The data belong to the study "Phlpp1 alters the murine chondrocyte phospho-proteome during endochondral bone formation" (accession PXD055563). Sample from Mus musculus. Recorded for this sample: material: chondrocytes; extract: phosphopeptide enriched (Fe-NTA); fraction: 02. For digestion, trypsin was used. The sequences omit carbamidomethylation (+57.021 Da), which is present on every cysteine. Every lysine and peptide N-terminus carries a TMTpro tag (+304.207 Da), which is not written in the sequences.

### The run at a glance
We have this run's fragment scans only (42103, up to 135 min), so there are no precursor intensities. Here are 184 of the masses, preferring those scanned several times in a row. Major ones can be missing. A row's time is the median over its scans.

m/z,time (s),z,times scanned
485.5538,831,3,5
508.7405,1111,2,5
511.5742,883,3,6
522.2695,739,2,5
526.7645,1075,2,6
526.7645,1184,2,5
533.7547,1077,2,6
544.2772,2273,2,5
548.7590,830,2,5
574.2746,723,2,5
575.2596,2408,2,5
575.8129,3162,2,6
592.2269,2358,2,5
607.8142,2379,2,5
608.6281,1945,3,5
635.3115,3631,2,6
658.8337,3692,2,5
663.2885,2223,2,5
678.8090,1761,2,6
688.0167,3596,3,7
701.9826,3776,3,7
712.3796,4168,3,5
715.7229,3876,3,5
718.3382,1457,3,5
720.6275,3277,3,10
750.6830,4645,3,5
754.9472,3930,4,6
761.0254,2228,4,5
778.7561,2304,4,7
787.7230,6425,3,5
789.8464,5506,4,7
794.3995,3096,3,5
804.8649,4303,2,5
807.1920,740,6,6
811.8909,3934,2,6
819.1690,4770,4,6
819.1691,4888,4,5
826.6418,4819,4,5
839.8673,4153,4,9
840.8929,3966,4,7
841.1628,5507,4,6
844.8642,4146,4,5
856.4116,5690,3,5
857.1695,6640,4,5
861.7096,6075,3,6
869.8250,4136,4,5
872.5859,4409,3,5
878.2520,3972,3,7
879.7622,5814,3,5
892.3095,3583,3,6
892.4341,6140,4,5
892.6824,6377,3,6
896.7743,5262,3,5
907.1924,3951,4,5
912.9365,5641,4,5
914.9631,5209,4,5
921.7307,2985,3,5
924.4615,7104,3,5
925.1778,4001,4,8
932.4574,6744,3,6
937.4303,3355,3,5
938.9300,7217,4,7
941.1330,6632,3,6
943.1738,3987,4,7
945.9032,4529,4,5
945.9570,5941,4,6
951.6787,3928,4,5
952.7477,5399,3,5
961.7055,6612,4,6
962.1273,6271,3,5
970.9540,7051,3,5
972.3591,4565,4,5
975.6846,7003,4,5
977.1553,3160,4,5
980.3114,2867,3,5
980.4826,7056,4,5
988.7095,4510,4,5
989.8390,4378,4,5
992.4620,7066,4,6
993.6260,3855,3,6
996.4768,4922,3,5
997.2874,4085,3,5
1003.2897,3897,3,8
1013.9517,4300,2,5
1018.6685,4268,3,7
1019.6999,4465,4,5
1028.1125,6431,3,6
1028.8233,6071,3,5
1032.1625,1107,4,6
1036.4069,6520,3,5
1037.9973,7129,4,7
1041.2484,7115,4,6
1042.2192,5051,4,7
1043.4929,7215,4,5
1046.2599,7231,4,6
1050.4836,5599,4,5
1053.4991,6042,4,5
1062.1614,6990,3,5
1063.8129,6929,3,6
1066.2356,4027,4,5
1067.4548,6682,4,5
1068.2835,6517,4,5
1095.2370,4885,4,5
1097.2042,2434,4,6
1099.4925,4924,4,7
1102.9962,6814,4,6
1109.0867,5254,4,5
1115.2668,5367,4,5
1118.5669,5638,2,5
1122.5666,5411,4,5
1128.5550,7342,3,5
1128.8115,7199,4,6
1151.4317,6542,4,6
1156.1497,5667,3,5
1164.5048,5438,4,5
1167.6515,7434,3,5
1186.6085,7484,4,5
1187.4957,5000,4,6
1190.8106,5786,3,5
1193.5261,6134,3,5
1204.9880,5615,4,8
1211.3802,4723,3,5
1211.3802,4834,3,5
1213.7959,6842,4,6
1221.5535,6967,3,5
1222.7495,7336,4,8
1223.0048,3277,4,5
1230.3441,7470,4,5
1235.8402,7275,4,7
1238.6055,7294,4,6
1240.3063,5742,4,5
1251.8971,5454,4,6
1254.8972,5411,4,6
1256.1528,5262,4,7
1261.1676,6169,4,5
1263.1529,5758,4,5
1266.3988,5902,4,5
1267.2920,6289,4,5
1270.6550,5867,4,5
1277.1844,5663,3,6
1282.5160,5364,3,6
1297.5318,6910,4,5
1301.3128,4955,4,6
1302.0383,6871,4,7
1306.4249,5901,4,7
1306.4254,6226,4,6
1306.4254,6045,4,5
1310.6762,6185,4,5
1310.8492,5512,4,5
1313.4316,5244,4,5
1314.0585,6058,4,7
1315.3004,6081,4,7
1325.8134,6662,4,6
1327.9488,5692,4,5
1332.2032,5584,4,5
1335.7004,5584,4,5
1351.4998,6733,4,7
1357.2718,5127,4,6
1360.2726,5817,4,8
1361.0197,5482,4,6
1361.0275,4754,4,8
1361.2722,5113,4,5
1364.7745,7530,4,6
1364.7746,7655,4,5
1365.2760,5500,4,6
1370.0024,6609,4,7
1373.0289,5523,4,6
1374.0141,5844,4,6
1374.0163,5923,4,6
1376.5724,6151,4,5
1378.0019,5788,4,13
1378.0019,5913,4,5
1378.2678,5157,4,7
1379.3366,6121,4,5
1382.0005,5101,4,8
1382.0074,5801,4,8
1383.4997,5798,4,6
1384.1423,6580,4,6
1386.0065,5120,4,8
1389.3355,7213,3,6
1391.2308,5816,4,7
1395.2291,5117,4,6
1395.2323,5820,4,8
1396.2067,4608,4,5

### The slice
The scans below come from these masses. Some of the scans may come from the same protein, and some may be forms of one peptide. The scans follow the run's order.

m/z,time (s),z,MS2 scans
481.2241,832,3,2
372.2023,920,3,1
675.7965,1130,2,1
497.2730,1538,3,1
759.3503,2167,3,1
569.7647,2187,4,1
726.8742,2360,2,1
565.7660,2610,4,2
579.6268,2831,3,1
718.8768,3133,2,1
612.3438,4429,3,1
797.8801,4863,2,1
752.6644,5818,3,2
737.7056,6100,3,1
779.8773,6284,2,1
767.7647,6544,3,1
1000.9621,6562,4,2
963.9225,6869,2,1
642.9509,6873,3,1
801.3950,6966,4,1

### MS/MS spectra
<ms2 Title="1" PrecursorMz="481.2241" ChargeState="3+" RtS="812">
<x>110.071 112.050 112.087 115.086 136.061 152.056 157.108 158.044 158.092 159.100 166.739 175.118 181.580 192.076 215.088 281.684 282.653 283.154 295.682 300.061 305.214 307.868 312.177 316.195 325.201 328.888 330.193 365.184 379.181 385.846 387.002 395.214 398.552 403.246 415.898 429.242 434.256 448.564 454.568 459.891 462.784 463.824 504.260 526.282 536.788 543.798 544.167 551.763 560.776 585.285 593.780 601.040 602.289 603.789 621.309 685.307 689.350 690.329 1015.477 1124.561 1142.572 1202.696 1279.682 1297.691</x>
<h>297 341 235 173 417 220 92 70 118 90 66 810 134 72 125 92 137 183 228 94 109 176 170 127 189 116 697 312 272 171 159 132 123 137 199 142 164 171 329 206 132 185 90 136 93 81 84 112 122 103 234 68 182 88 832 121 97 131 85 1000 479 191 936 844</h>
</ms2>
Sequence: ERS(+79.97)PEM(+15.99)HR
Chance of being right: 99%
From: Transmembrane and coiled-coil domains protein 2 (Tmcc2, Q80W04)
Fragment matches: 175.118 is y1+ +R | 312.177 is y2+ +H | 685.307 is y5+ +PEM(+15.99) | 434.256 is b1+ +E | 295.682 is b2++ +R | 379.181 is b3++ +S(+79.97) | 157.108 is y1-H2O+ | 158.092 is y1-NH3+ | 395.214 is y3-CH4SO+ | 621.309 is y5-CH4SO+ | 330.193 is b3-H3PO4++ | 585.285 is b7-H3PO4++ | 448.564 is precursor-H3PO4+++ | 459.891 is precursor-CH4SO+++ | 110.071 is imm(H) | 112.087 is imm(R-NH3) | 305.214 is whole tag

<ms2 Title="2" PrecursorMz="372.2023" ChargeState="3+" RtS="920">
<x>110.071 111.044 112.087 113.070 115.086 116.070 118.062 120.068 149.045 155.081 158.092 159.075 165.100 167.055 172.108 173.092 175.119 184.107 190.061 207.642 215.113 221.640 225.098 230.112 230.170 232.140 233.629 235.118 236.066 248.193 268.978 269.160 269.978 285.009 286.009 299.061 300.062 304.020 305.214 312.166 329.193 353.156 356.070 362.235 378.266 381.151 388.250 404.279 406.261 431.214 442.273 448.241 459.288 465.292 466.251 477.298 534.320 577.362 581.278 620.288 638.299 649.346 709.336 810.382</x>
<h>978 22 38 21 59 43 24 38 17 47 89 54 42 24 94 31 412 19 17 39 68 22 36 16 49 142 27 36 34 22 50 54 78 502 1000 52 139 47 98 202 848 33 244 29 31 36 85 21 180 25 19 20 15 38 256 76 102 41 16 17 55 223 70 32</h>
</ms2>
Sequence: TAGDHPGR
Chance of being right: 99%
From: Glutamine--fructose-6-phosphate aminotransferase [isomerizing] 1 (Gfpt1, P47856)
Fragment matches: 175.119 is y1+ +R | 232.140 is y2+ +G | 329.193 is y3+ +P | 165.100 is y3++ | 466.251 is y4+ +H | 233.629 is y4++ | 581.278 is y5+ +D | 638.299 is y6+ +G | 709.336 is y7+ +A | 406.261 is b1+ +T | 477.298 is b2+ +A | 534.320 is b3+ +G | 649.346 is b4+ +D | 158.092 is y1-NH3+ | 215.113 is y2-NH3+ | 312.166 is y3-NH3+ | 448.241 is y4-H2O+ | 620.288 is y6-H2O+ | 459.288 is b2-H2O+ | 378.266 is a1+ | 155.081 is internal-PG | 235.118 is internal-HP | 381.151 is internal-AGDH | 110.071 is imm(H) | 112.087 is imm(R-NH3) | 305.214 is whole tag

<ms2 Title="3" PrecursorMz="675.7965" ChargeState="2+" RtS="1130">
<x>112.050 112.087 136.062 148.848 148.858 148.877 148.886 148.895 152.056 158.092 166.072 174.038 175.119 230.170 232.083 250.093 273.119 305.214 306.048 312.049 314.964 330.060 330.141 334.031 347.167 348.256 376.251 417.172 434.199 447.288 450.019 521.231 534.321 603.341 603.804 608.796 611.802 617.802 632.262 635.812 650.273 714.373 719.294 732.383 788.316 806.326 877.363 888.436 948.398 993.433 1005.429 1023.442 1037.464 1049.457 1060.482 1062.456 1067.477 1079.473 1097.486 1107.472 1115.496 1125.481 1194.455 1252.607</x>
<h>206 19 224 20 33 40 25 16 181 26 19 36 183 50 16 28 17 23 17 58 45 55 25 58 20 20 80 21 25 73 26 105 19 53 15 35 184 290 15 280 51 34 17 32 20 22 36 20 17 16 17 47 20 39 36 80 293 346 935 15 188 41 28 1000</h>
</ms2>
Sequence: AASS(+79.97)ESSGDR
Chance of being right: 90%
From: Splicing factor 3B subunit 2 (Sf3b2, Q3UJB0)
Fragment matches: 175.119 is y1+ +R | 347.167 is y3+ +GD | 434.199 is y4+ +S | 521.231 is y5+ +S | 650.273 is y6+ +E | 376.251 is b1+ +A | 447.288 is b2+ +A | 534.321 is b3+ +S | 158.092 is y1-NH3+ | 273.119 is y2-NH3+ | 330.141 is y3-NH3+ | 417.172 is y4-NH3+ | 632.262 is y6-H2O+ | 719.294 is y7-H3PO4+ | 806.326 is y8-H3PO4+ | 877.363 is y9-H3PO4+ | 603.341 is b4-H3PO4+ | 732.383 is b5-H3PO4+ | 348.256 is a1+ | 112.087 is imm(R-NH3) | 305.214 is whole tag

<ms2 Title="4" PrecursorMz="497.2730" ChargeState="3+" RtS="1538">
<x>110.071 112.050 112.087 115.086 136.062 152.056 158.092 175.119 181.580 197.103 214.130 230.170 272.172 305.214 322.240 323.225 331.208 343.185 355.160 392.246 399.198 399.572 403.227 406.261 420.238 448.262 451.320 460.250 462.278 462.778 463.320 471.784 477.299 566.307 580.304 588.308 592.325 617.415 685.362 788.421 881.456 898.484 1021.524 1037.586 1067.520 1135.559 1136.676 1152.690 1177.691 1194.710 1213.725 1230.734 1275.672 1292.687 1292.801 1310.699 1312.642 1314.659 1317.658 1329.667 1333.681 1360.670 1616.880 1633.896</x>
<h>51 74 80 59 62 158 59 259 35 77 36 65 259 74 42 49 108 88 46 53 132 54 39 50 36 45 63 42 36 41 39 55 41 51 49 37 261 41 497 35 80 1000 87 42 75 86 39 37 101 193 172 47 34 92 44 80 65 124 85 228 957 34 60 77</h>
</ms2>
Sequence: TADGRPQEVGR
Chance of being right: 99%
From: Integrin alpha-5 (Itga5, P11688)
Fragment matches: 175.119 is y1+ +R | 331.208 is y3+ +VG | 460.250 is y4+ +E | 588.308 is y5+ +Q | 685.362 is y6+ +P | 343.185 is y6++ | 898.484 is y8+ +GR | 406.261 is b1+ +T | 477.299 is b2+ +A | 592.325 is b3+ +D | 403.227 is b5++ +GR | 580.304 is b8++ +PQE | 158.092 is y1-NH3+ | 214.130 is y2-H2O+ | 881.456 is y8-NH3+ | 1067.520 is y10-NH3+ | 788.421 is b5-NH3+ | 355.160 is internal-PQE | 112.087 is imm(R-NH3) | 305.214 is whole tag

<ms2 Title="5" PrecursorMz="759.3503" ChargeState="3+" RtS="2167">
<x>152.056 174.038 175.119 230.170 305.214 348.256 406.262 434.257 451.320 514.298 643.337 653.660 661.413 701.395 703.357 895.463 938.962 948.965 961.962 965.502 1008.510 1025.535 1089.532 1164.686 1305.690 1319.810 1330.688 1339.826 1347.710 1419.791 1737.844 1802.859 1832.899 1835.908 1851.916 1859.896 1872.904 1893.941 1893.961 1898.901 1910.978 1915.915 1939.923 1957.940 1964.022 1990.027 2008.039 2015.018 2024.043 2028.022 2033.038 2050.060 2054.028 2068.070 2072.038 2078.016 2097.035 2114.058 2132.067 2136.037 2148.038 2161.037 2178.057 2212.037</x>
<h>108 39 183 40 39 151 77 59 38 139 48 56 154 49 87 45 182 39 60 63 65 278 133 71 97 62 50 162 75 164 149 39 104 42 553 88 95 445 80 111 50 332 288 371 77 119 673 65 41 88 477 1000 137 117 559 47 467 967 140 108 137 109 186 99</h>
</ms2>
Sequence: EM(+15.99)ADRM(+15.99)T(+79.97)PEREPLER
Chance of being right: 90%
From: Mediator of DNA damage checkpoint protein 1 (Mdc1, Q5PSV9)
Fragment matches: 175.119 is y1+ +R | 514.298 is y4+ +PLE | 643.337 is y5+ +E | 1025.535 is y8+ +PER | 434.257 is b1+ +E | 1008.510 is y8-NH3+ | 703.357 is b4-CH4SO+ | 406.262 is a1+ | 305.214 is whole tag

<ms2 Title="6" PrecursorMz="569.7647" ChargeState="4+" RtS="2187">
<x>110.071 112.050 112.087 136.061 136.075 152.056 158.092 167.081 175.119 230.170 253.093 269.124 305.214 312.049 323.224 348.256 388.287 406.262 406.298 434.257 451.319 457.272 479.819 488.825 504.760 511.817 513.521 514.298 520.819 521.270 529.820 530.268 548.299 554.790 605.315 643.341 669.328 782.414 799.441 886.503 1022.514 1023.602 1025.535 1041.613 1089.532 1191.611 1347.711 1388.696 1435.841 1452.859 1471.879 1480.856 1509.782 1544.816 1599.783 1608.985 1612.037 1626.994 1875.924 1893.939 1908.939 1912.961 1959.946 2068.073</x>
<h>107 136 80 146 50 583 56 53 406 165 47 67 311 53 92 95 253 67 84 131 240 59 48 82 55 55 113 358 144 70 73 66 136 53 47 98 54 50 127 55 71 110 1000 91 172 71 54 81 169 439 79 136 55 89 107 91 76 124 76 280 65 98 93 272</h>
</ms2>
Same neutral mass as scan 5, at another charge and at about the same time. Recurring here: scan 5's b1+, y1+, y4+, y5+ and y8+.
Sequence: EM(+15.99)ADRM(+15.99)T(+79.97)PEREPLER
Chance of being right: 99%
From: Mediator of DNA damage checkpoint protein 1 (Mdc1, Q5PSV9)
Fragment matches: 175.119 is y1+ +R | 514.298 is y4+ +PLE | 643.341 is y5+ +E | 799.441 is y6+ +R | 1025.535 is y8+ +PE | 434.257 is b1+ +E | 158.092 is y1-NH3+ | 782.414 is y6-NH3+ | 504.760 is y8-NH3++ | 554.790 is y9-H3PO4++ | 406.262 is a1+ | 112.087 is imm(R-NH3) | 305.214 is whole tag

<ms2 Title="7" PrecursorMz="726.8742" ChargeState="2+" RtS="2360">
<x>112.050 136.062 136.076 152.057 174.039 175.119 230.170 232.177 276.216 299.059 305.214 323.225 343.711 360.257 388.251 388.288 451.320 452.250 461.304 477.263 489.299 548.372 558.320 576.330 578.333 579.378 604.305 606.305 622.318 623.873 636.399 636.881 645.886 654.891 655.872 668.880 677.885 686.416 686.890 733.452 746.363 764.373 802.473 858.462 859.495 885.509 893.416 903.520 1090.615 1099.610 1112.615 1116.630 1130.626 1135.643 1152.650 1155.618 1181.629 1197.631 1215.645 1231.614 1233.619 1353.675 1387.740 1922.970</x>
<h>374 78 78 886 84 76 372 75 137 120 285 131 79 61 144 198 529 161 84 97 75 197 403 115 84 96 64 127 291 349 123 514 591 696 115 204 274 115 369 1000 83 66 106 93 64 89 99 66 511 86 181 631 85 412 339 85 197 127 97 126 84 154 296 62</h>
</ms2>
Sequence: M(+15.99)TS(+79.97)PGQK
Chance of being right: 95%
From: WD repeat-containing protein 43 (Wdr43, Q6ZQL4)
Fragment matches: 451.320 is y1+ +K | 579.378 is y2+ +Q | 636.399 is y3+ +G | 733.452 is y4+ +P | 452.250 is b1+ +M(+15.99) | 802.473 is y5-H3PO4+ | 903.520 is y6-H3PO4+ | 489.299 is b2-CH4SO+ | 622.318 is b3-H3PO4+ | 677.885 is precursor-H3PO4++ | 305.214 is whole tag

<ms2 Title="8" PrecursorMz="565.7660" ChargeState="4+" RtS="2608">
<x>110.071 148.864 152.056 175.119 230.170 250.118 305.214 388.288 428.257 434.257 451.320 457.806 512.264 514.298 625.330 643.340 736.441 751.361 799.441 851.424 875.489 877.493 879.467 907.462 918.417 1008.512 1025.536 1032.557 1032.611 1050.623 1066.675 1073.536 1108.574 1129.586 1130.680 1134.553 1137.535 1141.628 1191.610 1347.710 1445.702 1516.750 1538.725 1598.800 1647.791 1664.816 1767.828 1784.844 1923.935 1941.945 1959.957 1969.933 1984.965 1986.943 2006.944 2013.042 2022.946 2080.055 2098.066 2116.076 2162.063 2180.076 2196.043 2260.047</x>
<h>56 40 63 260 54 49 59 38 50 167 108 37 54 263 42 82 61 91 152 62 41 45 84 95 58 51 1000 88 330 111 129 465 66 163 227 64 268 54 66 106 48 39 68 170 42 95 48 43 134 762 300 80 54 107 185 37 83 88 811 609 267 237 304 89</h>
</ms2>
Against scan 5, the neutral mass is about 15.99 Da lighter. Shared peaks include scan 5's b1+, y1+, y4+, y5+ and y8+.
Sequence: EMADRM(+15.99)T(+79.97)PEREPLER
Chance of being right: 98%
From: Mediator of DNA damage checkpoint protein 1 (Mdc1, Q5PSV9)
Fragment matches: 175.119 is y1+ +R | 514.298 is y4+ +PLE | 643.340 is y5+ +E | 799.441 is y6+ +R | 1025.536 is y8+ +PE | 434.257 is b1+ +E | 751.361 is b4+ +MAD | 907.462 is b5+ +R | 625.330 is y5-H2O+ | 1008.512 is y8-NH3+ | 1108.574 is y9-H3PO4+ | 1137.535 is b7-H3PO4+ | 879.467 is a5+ | 2260.047 is precursor+ | 305.214 is whole tag

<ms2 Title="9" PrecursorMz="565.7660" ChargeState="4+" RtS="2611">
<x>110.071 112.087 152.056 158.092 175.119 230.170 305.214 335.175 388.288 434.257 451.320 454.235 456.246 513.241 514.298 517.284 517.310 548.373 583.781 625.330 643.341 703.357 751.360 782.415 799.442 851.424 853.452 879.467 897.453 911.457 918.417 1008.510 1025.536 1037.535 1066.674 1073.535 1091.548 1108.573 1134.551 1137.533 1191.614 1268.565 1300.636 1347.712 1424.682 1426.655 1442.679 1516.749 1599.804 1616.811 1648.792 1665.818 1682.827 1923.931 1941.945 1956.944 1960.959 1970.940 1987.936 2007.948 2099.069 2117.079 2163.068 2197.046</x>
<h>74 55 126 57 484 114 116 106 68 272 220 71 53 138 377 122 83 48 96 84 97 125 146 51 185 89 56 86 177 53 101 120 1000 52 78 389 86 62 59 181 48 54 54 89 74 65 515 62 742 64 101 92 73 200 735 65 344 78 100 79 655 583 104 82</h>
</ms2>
Same precursor as scan 8 and at about the same time. Recurring here: that scan's b1+, b4+, y1+, y4+, y5+, y6+ and y8+.
Sequence: EMADRM(+15.99)T(+79.97)PEREPLER
Chance of being right: 99%
From: Mediator of DNA damage checkpoint protein 1 (Mdc1, Q5PSV9)
Fragment matches: 175.119 is y1+ +R | 514.298 is y4+ +PLE | 643.341 is y5+ +E | 799.442 is y6+ +R | 1025.536 is y8+ +PE | 434.257 is b1+ +E | 751.360 is b4+ +MAD | 454.235 is b5++ +R | 158.092 is y1-NH3+ | 625.330 is y5-H2O+ | 782.415 is y6-NH3+ | 911.457 is y7-NH3+ | 1008.510 is y8-NH3+ | 1108.573 is y9-H3PO4+ | 1137.533 is b7-H3PO4+ | 1268.565 is b8-CH4SO+ | 1987.936 is b14-H3PO4+ | 112.087 is imm(R-NH3) | 305.214 is whole tag

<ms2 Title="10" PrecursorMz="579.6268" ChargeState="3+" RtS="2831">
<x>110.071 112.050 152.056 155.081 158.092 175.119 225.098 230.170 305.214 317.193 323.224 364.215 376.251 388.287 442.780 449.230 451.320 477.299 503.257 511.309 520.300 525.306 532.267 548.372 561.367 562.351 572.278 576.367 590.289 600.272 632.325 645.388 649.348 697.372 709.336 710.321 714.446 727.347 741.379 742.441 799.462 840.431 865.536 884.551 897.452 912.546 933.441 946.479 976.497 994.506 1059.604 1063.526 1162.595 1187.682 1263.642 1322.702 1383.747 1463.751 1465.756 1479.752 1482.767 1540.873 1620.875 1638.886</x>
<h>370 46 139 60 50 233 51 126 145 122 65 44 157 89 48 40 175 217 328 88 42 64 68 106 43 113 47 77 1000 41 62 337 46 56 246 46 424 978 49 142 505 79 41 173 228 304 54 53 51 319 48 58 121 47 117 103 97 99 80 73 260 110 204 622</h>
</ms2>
Sequence: ATVS(+79.97)PGLHSGEAAR
Chance of being right: 99%
From: Period circadian protein homolog 2 (Per2, O54943)
Fragment matches: 175.119 is y1+ +R | 317.193 is y3+ +AA | 503.257 is y5+ +GE | 590.289 is y6+ +S | 727.347 is y7+ +H | 449.230 is y9++ +GL | 994.506 is y10+ +P | 376.251 is b1+ +A | 477.299 is b2+ +T | 576.367 is b3+ +V | 158.092 is y1-NH3+ | 572.278 is y6-H2O+ | 709.336 is y7-H2O+ | 710.321 is y7-NH3+ | 976.497 is y10-H2O+ | 1063.526 is y11-H3PO4+ | 532.267 is y11-H3PO4++ | 1162.595 is y12-H3PO4+ | 1263.642 is y13-H3PO4+ | 632.325 is y13-H3PO4++ | 645.388 is b4-H3PO4+ | 742.441 is b5-H3PO4+ | 799.462 is b6-H3PO4+ | 912.546 is b7-H3PO4+ | 525.306 is b8-H3PO4++ | 1322.702 is b11-H3PO4+ | 697.372 is b12-H3PO4++ | 548.372 is a3+ | 155.081 is internal-PG | 225.098 is internal-HS | 110.071 is imm(H) | 305.214 is whole tag

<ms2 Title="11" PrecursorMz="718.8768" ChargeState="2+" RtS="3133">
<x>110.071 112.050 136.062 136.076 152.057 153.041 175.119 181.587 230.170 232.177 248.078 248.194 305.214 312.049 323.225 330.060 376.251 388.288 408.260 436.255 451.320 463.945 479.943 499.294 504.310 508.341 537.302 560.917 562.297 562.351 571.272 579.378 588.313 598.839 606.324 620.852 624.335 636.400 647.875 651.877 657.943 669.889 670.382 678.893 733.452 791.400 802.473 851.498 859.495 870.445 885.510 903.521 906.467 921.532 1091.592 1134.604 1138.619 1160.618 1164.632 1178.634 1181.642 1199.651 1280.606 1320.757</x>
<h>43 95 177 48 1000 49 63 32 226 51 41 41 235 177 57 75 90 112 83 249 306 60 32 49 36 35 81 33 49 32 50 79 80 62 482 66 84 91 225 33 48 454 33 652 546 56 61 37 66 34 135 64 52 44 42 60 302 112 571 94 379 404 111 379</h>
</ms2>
Against scan 7, the neutral mass is about 15.99 Da lighter. Shared peaks include that scan's y1+, y2+, y3+ and y4+. Shifted by that mass: that scan's b1+ to 436.255.
Sequence: MTS(+79.97)PGQK
Chance of being right: 99%
From: WD repeat-containing protein 43 (Wdr43, Q6ZQL4)
Fragment matches: 451.320 is y1+ +K | 579.378 is y2+ +Q | 636.400 is y3+ +G | 733.452 is y4+ +P | 436.255 is b1+ +M | 537.302 is b2+ +T | 562.351 is y2-NH3+ | 802.473 is y5-H3PO4+ | 903.521 is y6-H3PO4+ | 606.324 is b3-H3PO4+ | 408.260 is a1+ | 669.889 is precursor-H3PO4++ | 305.214 is whole tag

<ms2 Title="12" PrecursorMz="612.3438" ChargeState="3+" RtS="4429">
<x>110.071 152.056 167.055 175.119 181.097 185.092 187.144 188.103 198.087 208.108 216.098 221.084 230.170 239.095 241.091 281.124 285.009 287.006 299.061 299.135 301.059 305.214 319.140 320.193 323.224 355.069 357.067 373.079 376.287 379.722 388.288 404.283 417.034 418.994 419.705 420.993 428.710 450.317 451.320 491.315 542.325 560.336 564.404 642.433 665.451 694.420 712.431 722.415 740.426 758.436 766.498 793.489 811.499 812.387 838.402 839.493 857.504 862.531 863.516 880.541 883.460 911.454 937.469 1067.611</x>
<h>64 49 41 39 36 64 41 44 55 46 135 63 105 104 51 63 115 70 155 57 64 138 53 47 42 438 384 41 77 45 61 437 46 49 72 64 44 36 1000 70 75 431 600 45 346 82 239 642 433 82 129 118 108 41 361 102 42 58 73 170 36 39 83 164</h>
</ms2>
Sequence: VSS(+79.97)PTVNTTLK
Chance of being right: 99%
From: Kinesin light chain 4 (Klc4, Q9DBS5)
Fragment matches: 451.320 is y1+ +K | 564.404 is y2+ +L | 665.451 is y3+ +T | 766.498 is y4+ +T | 880.541 is y5+ +N | 404.283 is b1+ +V | 491.315 is b2+ +S | 862.531 is y5-H2O+ | 863.516 is y5-NH3+ | 560.336 is b3-H3PO4+ | 758.436 is b5-H3PO4+ | 838.402 is b5-H2O+ | 857.504 is b6-H3PO4+ | 937.469 is b6-H2O+ | 376.287 is a1+ | 188.103 is internal-NT-CO | 198.087 is internal-NT-H2O | 216.098 is internal-NT | 305.214 is whole tag

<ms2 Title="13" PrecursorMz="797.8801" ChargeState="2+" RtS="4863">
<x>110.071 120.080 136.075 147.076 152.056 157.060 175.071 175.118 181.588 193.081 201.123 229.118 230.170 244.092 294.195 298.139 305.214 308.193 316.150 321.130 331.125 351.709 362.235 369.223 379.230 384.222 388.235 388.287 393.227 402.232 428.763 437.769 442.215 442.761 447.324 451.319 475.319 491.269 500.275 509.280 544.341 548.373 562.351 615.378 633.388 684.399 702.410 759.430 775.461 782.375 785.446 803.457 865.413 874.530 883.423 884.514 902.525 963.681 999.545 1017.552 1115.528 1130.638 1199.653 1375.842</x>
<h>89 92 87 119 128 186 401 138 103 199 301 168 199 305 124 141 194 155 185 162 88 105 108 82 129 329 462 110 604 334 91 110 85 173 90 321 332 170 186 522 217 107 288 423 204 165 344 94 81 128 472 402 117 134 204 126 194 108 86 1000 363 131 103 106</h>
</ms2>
Sequence: GLSAS(+79.97)TVDLSSSS
Chance of being right: 55%
Also possible: GLS(+79.97)ASTVDLSSSS, probability 45%
The site of the modification is ambiguous.
From: Kinesin light chain 4 (Klc4, Q9DBS5)
Fragment matches (first sequence): 193.081 is y2+ +SS | 362.235 is b1+ +G | 475.319 is b2+ +L | 562.351 is b3+ +S | 633.388 is b4+ +A | 1115.528 is b8+ | 175.071 is y2-H2O+ | 544.341 is b3-H2O+ | 615.378 is b4-H2O+ | 702.410 is b5-H3PO4+ | 782.375 is b5-H2O+ | 803.457 is b6-H3PO4+ | 883.423 is b6-H2O+ | 902.525 is b7-H3PO4+ | 1017.552 is b8-H3PO4+ | 1130.638 is b9-H3PO4+ | 447.324 is a2+ | 298.139 is internal-TVD-H2O | 316.150 is internal-TVD | 305.214 is whole tag

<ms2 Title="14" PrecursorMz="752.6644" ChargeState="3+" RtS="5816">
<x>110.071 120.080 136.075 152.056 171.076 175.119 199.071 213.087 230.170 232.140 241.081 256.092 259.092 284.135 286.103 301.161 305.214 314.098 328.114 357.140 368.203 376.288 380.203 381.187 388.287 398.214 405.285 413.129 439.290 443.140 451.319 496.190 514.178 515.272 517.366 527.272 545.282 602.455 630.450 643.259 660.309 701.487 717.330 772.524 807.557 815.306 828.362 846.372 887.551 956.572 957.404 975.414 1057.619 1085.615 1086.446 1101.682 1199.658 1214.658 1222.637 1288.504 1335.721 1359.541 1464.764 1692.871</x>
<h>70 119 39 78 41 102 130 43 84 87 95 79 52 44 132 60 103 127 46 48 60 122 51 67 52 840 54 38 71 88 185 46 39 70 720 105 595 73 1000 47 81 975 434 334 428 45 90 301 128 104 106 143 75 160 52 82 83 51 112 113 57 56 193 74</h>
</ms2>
Sequence: VLLAADS(+79.97)EEEGDFPS(+79.97)GR
Chance of being right: 99%
From: Mediator of DNA damage checkpoint protein 1 (Mdc1, Q5PSV9)
Fragment matches: 175.119 is y1+ +R | 232.140 is y2+ +G | 496.190 is y4+ +PS(+79.97) | 643.259 is y5+ +F | 815.306 is y7+ +GD | 517.366 is b2+ +VL | 630.450 is b3+ +L | 701.487 is b4+ +A | 772.524 is b5+ +A | 887.551 is b6+ +D | 301.161 is y3-H3PO4+ | 398.214 is y4-H3PO4+ | 545.282 is y5-H3PO4+ | 660.309 is y6-H3PO4+ | 717.330 is y7-H3PO4+ | 846.372 is y8-H3PO4+ | 975.414 is y9-H3PO4+ | 956.572 is b7-H3PO4+ | 1085.615 is b8-H3PO4+ | 1214.658 is b9-H3PO4+ | 376.288 is a1+ | 602.455 is a3+ | 241.081 is internal-EE-H2O | 259.092 is internal-EE | 120.080 is imm(F) | 305.214 is whole tag

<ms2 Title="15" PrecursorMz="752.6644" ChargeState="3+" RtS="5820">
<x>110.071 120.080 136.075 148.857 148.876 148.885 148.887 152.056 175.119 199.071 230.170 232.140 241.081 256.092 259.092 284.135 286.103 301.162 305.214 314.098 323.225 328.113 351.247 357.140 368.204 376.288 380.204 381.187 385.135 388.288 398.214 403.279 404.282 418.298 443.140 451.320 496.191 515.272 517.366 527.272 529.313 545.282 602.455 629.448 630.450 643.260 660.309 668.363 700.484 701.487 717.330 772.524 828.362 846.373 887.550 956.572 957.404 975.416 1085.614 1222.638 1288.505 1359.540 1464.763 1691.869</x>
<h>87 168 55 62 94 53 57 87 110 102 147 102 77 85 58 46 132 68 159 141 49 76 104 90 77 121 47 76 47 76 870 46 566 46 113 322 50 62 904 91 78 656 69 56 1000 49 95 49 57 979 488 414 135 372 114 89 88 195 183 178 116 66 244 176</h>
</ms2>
The same precursor as scan 14 and at about the same time. The peaks in common include scan 14's b3+, b4+, b5+, b6+, y1+, y2+, y4+ and y5+.
Sequence: VLLAADS(+79.97)EEEGDFPS(+79.97)GR
Chance of being right: 99%
From: Mediator of DNA damage checkpoint protein 1 (Mdc1, Q5PSV9)
Fragment matches: 175.119 is y1+ +R | 232.140 is y2+ +G | 496.191 is y4+ +PS(+79.97) | 643.260 is y5+ +F | 404.282 is b1+ +V | 517.366 is b2+ +L | 630.450 is b3+ +L | 701.487 is b4+ +A | 772.524 is b5+ +A | 887.550 is b6+ +D | 301.162 is y3-H3PO4+ | 398.214 is y4-H3PO4+ | 545.282 is y5-H3PO4+ | 660.309 is y6-H3PO4+ | 717.330 is y7-H3PO4+ | 846.373 is y8-H3PO4+ | 975.416 is y9-H3PO4+ | 956.572 is b7-H3PO4+ | 1085.614 is b8-H3PO4+ | 376.288 is a1+ | 602.455 is a3+ | 241.081 is internal-EE-H2O | 259.092 is internal-EE | 120.080 is imm(F) | 305.214 is whole tag

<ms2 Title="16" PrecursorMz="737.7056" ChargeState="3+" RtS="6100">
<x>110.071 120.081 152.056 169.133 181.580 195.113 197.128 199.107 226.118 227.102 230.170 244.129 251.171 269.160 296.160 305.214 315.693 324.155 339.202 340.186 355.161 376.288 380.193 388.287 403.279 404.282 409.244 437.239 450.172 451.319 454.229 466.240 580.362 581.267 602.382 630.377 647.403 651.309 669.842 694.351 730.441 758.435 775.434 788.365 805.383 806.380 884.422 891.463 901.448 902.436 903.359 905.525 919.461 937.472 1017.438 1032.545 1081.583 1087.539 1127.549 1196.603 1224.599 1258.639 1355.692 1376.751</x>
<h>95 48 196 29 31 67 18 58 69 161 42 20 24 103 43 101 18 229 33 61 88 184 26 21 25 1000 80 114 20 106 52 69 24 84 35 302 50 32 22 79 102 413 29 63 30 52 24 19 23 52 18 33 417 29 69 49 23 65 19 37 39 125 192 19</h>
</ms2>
Sequence: VPEQPPELPQLDS(+79.97)QHL
Chance of being right: 99%
From: Nucleobindin-1 (Nucb1, Q02819)
Fragment matches: 269.160 is y2+ +HL | 1017.438 is y8+ | 404.282 is b1+ +V | 630.377 is b3+ +PE | 758.435 is b4+ +Q | 1081.583 is b7+ +PPE | 380.193 is y3-NH3+ | 466.240 is y4-H3PO4+ | 581.267 is y5-H3PO4+ | 694.351 is y6-H3PO4+ | 903.359 is y7-NH3+ | 919.461 is y8-H3PO4+ | 1032.545 is y9-H3PO4+ | 1258.639 is y11-H3PO4+ | 1355.692 is y12-H3PO4+ | 376.288 is a1+ | 602.382 is a3+ | 730.441 is a4+ | 195.113 is internal-PP | 199.107 is internal-PE-CO | 226.118 is internal-QP | 227.102 is internal-PE | 324.155 is internal-PPE | 339.202 is internal-LPQ | 340.186 is internal-PEL | 355.161 is internal-PEQ | 437.239 is internal-PPEL | 454.229 is internal-PQLD | 110.071 is imm(H) | 305.214 is whole tag

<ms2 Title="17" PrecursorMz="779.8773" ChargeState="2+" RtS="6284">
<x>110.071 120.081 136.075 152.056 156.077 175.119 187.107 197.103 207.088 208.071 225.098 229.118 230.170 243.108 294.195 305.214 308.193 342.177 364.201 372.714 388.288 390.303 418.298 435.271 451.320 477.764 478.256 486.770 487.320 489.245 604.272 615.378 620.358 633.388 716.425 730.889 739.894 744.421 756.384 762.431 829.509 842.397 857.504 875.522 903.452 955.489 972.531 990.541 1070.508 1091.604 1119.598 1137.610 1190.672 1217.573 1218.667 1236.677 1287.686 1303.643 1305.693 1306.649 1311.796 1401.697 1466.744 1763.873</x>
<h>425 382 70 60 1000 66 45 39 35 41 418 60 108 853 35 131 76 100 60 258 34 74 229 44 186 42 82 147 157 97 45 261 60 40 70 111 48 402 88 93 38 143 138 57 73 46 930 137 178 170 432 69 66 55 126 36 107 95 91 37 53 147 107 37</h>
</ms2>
Sequence: LS(+79.97)QELDFVSH
Chance of being right: 99%
From: Nucleobindin-1 (Nucb1, Q02819)
Fragment matches: 156.077 is y1+ +H | 243.108 is y2+ +S | 342.177 is y3+ +V | 489.245 is y4+ +F | 604.272 is y5+ +D | 418.298 is b1+ +L | 842.397 is b4+ +S(+79.97)QE | 955.489 is b5+ +L | 1070.508 is b6+ +D | 1217.573 is b7+ +F | 225.098 is y2-H2O+ | 487.320 is b2-H3PO4+ | 615.378 is b3-H3PO4+ | 744.421 is b4-H3PO4+ | 857.504 is b5-H3PO4+ | 972.531 is b6-H3PO4+ | 1119.598 is b7-H3PO4+ | 1218.667 is b8-H3PO4+ | 1305.693 is b9-H3PO4+ | 390.303 is a1+ | 730.889 is precursor-H3PO4++ | 187.107 is internal-VS | 229.118 is internal-LD | 110.071 is imm(H) | 120.081 is imm(F) | 305.214 is whole tag

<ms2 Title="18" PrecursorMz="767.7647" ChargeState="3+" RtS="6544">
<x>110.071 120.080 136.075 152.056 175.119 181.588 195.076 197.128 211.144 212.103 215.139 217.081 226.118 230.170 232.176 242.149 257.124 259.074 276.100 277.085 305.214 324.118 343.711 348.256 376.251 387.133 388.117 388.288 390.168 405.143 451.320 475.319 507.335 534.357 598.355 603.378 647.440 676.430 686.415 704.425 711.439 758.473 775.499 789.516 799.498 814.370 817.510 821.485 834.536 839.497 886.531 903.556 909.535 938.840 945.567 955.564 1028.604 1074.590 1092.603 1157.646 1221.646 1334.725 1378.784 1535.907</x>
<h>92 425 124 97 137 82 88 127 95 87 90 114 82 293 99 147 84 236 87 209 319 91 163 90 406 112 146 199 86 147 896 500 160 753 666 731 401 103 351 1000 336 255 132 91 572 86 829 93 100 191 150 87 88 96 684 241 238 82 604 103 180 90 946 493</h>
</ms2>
Sequence: AVQTLQM(+15.99)ELQQIM(+15.99)K
Chance of being right: 99%
From: Glutamine--fructose-6-phosphate aminotransferase [isomerizing] 1 (Gfpt1, P47856)
Fragment matches: 451.320 is y1+ +K | 598.355 is y2+ +M(+15.99) | 711.439 is y3+ +I | 839.497 is y4+ +Q | 376.251 is b1+ +A | 475.319 is b2+ +V | 603.378 is b3+ +Q | 704.425 is b4+ +T | 817.510 is b5+ +L | 945.567 is b6+ +Q | 1092.603 is b7+ +M(+15.99) | 1221.646 is b8+ +E | 1334.725 is b9+ +L | 534.357 is y2-CH4SO+ | 647.440 is y3-CH4SO+ | 775.499 is y4-CH4SO+ | 821.485 is y4-H2O+ | 903.556 is y5-CH4SO+ | 686.415 is b4-H2O+ | 799.498 is b5-H2O+ | 1028.604 is b7-CH4SO+ | 1074.590 is b7-H2O+ | 1157.646 is b8-CH4SO+ | 348.256 is a1+ | 676.430 is a4+ | 789.516 is a5+ | 197.128 is internal-TL-H2O | 215.139 is internal-TL | 242.149 is internal-LQ | 257.124 is internal-QQ | 259.074 is internal-M(+15.99)E-H2O | 276.100 is internal-QM(+15.99) | 277.085 is internal-M(+15.99)E | 387.133 is internal-QM(+15.99)E-H2O | 390.168 is internal-M(+15.99)EL | 405.143 is internal-QM(+15.99)E | 305.214 is whole tag

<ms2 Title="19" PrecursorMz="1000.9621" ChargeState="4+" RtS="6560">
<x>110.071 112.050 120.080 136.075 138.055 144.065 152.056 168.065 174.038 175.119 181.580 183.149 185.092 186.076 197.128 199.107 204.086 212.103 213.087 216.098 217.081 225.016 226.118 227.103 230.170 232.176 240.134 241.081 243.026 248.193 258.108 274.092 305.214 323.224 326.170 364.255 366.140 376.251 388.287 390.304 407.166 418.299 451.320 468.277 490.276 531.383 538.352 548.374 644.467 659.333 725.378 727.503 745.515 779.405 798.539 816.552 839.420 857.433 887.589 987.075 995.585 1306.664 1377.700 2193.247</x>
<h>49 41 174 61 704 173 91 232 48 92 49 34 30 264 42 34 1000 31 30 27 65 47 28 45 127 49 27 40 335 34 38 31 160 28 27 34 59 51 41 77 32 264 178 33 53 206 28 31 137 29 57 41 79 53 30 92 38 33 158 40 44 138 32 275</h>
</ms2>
Sequence: LLLTAAPNLTTSPAFR carrying about 2011 Da of N-glycan of unsettled composition
Chance of being right: 90%
From: Alpha-N-acetylglucosaminidase (Naglu, O88325)
Fragment matches: 175.119 is y1+ +R | 490.276 is y4+ +PAF | 779.405 is y7+ +TTS | 418.299 is b1+ +L | 531.383 is b2+ +L | 644.467 is b3+ +L | 745.515 is b4+ +T | 816.552 is b5+ +A | 887.589 is b6+ +A | 727.503 is b4-H2O+ | 798.539 is b5-H2O+ | 390.304 is a1+ | 138.055 is oxonium HexNAc fragment | 144.065 is oxonium HexNAc fragment | 168.065 is oxonium HexNAc-2H2O | 186.076 is oxonium HexNAc-H2O | 204.086 is oxonium HexNAc | 366.140 is oxonium HexHexNAc | 995.585 is Y0++ | 2193.247 is Y1+ | 185.092 is internal-SP | 212.103 is internal-PN | 240.134 is internal-AAP | 120.080 is imm(F) | 305.214 is whole tag

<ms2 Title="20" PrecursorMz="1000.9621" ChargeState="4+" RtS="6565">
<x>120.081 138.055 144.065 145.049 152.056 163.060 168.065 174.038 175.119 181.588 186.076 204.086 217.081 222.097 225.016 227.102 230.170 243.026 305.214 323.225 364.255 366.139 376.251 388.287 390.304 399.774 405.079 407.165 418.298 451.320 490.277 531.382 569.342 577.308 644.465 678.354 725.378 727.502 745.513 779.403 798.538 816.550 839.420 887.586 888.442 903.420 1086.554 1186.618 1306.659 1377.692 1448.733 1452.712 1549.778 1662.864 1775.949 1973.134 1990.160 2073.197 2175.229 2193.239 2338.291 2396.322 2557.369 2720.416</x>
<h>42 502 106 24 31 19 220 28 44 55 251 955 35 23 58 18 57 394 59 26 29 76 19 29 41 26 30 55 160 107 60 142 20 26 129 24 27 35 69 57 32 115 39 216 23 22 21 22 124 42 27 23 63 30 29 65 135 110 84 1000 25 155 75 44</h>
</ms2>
Sequence: LLLTAAPNLTTSPAFR with an N-glycan of about 2011 Da, composition not settled
Chance of being right: 90%
From: Alpha-N-acetylglucosaminidase (Naglu, O88325)
Fragment matches: 175.119 is y1+ +R | 490.277 is y4+ +PAF | 577.308 is y5+ +S | 678.354 is y6+ +T | 779.403 is y7+ +T | 418.298 is b1+ +L | 531.382 is b2+ +L | 644.465 is b3+ +L | 745.513 is b4+ +T | 816.550 is b5+ +A | 887.586 is b6+ +A | 1086.554 is y10-NH3+ | 727.502 is b4-H2O+ | 798.538 is b5-H2O+ | 390.304 is a1+ | 138.055 is oxonium HexNAc fragment | 144.065 is oxonium HexNAc fragment | 168.065 is oxonium HexNAc-2H2O | 186.076 is oxonium HexNAc-H2O | 204.086 is oxonium HexNAc | 366.139 is oxonium HexHexNAc | 1990.160 is Y0+ | 2193.239 is Y1+ | 2396.322 is Y2+ | 2720.416 is Y4+ | 120.081 is imm(F) | 305.214 is whole tag

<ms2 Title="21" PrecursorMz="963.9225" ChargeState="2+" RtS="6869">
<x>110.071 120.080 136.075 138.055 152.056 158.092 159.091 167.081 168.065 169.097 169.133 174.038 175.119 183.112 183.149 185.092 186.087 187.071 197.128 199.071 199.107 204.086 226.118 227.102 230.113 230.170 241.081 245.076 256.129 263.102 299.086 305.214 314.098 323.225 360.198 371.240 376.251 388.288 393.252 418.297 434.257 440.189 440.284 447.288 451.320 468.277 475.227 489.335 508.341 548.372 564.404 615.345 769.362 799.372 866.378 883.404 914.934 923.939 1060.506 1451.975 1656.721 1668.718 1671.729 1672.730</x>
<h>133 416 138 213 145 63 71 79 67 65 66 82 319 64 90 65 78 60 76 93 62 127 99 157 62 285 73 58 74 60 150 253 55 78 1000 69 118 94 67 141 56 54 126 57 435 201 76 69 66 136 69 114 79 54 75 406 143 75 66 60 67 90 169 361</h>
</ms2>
Sequence: YFFS(+79.97)DNFFDGQR
Chance of being right: 99%
From: Protein salvador homolog 1 (Sav1, Q8VEB2)
Fragment matches: 175.119 is y1+ +R | 360.198 is y3+ +GQ | 475.227 is y4+ +D | 769.362 is y6+ +FF | 883.404 is y7+ +N | 468.277 is b1+ +Y | 615.345 is b2+ +F | 158.092 is y1-NH3+ | 866.378 is y7-NH3+ | 1060.506 is b6-H3PO4+ | 440.284 is a1+ | 914.934 is precursor-H3PO4++ | 120.080 is imm(F) | 136.075 is imm(Y) | 305.214 is whole tag

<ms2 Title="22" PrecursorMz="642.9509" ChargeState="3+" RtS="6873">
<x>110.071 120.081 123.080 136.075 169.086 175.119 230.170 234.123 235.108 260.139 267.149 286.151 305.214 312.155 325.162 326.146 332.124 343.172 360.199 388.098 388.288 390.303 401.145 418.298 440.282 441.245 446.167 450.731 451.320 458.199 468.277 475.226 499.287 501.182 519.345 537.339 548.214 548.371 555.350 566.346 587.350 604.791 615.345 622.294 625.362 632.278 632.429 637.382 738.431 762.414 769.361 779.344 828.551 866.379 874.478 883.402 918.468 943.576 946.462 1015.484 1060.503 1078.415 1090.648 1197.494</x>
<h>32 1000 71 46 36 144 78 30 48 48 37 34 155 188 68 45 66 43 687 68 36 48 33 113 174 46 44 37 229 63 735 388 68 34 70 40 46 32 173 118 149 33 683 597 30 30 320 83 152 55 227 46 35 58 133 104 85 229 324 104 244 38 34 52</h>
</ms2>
Same neutral mass as scan 21, in a different charge state and at about the same time. Recurring here: scan 21's b1+, b2+, y1+, y3+, y4+, y6+ and y7+.
Sequence: YFFS(+79.97)DNFFDGQR
Chance of being right: 99%
From: Protein salvador homolog 1 (Sav1, Q8VEB2)
Fragment matches: 175.119 is y1+ +R | 360.199 is y3+ +GQ | 475.226 is y4+ +D | 622.294 is y5+ +F | 769.361 is y6+ +F | 883.402 is y7+ +N | 468.277 is b1+ +Y | 615.345 is b2+ +F | 762.414 is b3+ +F | 286.151 is y2-NH3+ | 343.172 is y3-NH3+ | 458.199 is y4-NH3+ | 866.379 is y7-NH3+ | 946.462 is b5-H3PO4+ | 1060.503 is b6-H3PO4+ | 440.282 is a1+ | 587.350 is a2+ | 120.081 is imm(F) | 136.075 is imm(Y) | 305.214 is whole tag

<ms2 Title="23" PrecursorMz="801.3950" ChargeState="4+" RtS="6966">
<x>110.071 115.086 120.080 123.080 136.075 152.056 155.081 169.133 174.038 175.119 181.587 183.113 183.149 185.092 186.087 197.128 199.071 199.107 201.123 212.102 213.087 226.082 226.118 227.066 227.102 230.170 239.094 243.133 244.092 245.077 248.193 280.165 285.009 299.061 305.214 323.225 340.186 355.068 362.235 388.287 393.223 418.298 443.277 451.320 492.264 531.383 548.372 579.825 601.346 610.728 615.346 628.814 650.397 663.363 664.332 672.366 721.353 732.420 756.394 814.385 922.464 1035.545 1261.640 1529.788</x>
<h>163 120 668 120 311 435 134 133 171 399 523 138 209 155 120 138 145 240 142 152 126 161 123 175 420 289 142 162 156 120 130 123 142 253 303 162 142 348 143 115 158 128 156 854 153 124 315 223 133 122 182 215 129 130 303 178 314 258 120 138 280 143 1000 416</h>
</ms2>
Sequence: RLS(+79.97)LESEGANEGATAAPELSALEEAFR
Chance of being right: 85%
From: Tubulin polymerization-promoting protein (Tppp, Q7TQD2)
Fragment matches: 175.119 is y1+ +R | 393.223 is y3+ +AF | 922.464 is y8+ | 1035.545 is y9+ +L | 1261.640 is y11+ +PE | 492.264 is b5++ | 628.814 is b8++ +SEG | 664.332 is b9++ +A | 721.353 is b10++ +N | 814.385 is b12++ +EG | 443.277 is b5-H3PO4++ | 579.825 is b8-H3PO4++ | 615.346 is b9-H3PO4++ | 672.366 is b10-H3PO4++ | 1529.788 is b12-H3PO4+ | 340.186 is internal-PEL | 120.080 is imm(F) | 305.214 is whole tag

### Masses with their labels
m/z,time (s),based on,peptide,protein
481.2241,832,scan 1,ERS(+79.97)PEM(+15.99)HR,Tmcc2
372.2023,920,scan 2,TAGDHPGR,Gfpt1
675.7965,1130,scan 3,AASS(+79.97)ESSGDR,Sf3b2
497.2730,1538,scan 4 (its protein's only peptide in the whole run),TADGRPQEVGR,Itga5 (rests on one peptide)
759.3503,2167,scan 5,EM(+15.99)ADRM(+15.99)T(+79.97)PEREPLER,Mdc1
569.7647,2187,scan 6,EM(+15.99)ADRM(+15.99)T(+79.97)PEREPLER,Mdc1
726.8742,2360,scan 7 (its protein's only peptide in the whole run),M(+15.99)TS(+79.97)PGQK,Wdr43 (rests on one peptide)
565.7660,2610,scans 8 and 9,EMADRM(+15.99)T(+79.97)PEREPLER,Mdc1
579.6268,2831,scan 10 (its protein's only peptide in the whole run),ATVS(+79.97)PGLHSGEAAR,Per2 (rests on one peptide)
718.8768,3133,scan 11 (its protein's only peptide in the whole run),MTS(+79.97)PGQK,Wdr43 (rests on one peptide)
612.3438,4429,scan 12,VSS(+79.97)PTVNTTLK,Klc4
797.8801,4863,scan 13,GLSAS(+79.97)TVDLSSSS (site uncertain),Klc4
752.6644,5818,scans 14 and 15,VLLAADS(+79.97)EEEGDFPS(+79.97)GR,Mdc1
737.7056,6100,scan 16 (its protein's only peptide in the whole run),VPEQPPELPQLDS(+79.97)QHL,Nucb1 (rests on one peptide)
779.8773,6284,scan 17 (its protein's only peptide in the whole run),LS(+79.97)QELDFVSH,Nucb1 (rests on one peptide)
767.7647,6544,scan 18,AVQTLQM(+15.99)ELQQIM(+15.99)K,Gfpt1
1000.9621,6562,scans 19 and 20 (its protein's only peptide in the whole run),"LLLTAAPNLTTSPAFR with an N-glycan of about 2011 Da, composition not settled",Naglu (rests on one peptide)
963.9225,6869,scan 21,YFFS(+79.97)DNFFDGQR,Sav1
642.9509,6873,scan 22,YFFS(+79.97)DNFFDGQR,Sav1
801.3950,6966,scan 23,RLS(+79.97)LESEGANEGATAAPELSALEEAFR,Tppp

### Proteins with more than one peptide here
- Scans 2 and 18: 2 peptides of Glutamine--fructose-6-phosphate aminotransferase [isomerizing] 1 (Gfpt1, P47856). These scans cover residues 313-334 of its 697 residues.
- Scans 5, 6, 8, 9, 14 and 15: 2 peptides of Mediator of DNA damage checkpoint protein 1 (Mdc1, Q5PSV9). These scans cover residues 162-178 and 776-790 of its 1707 residues.
- Scans 12 and 13: 2 peptides of Kinesin light chain 4 (Klc4, Q9DBS5). These scans cover residues 458-468 and 607-619 of its 619 residues.
- Scans 16 and 17: 2 peptides of Nucleobindin-1 (Nucb1, Q02819). These scans cover residues 84-93 and 444-459 of its 459 residues.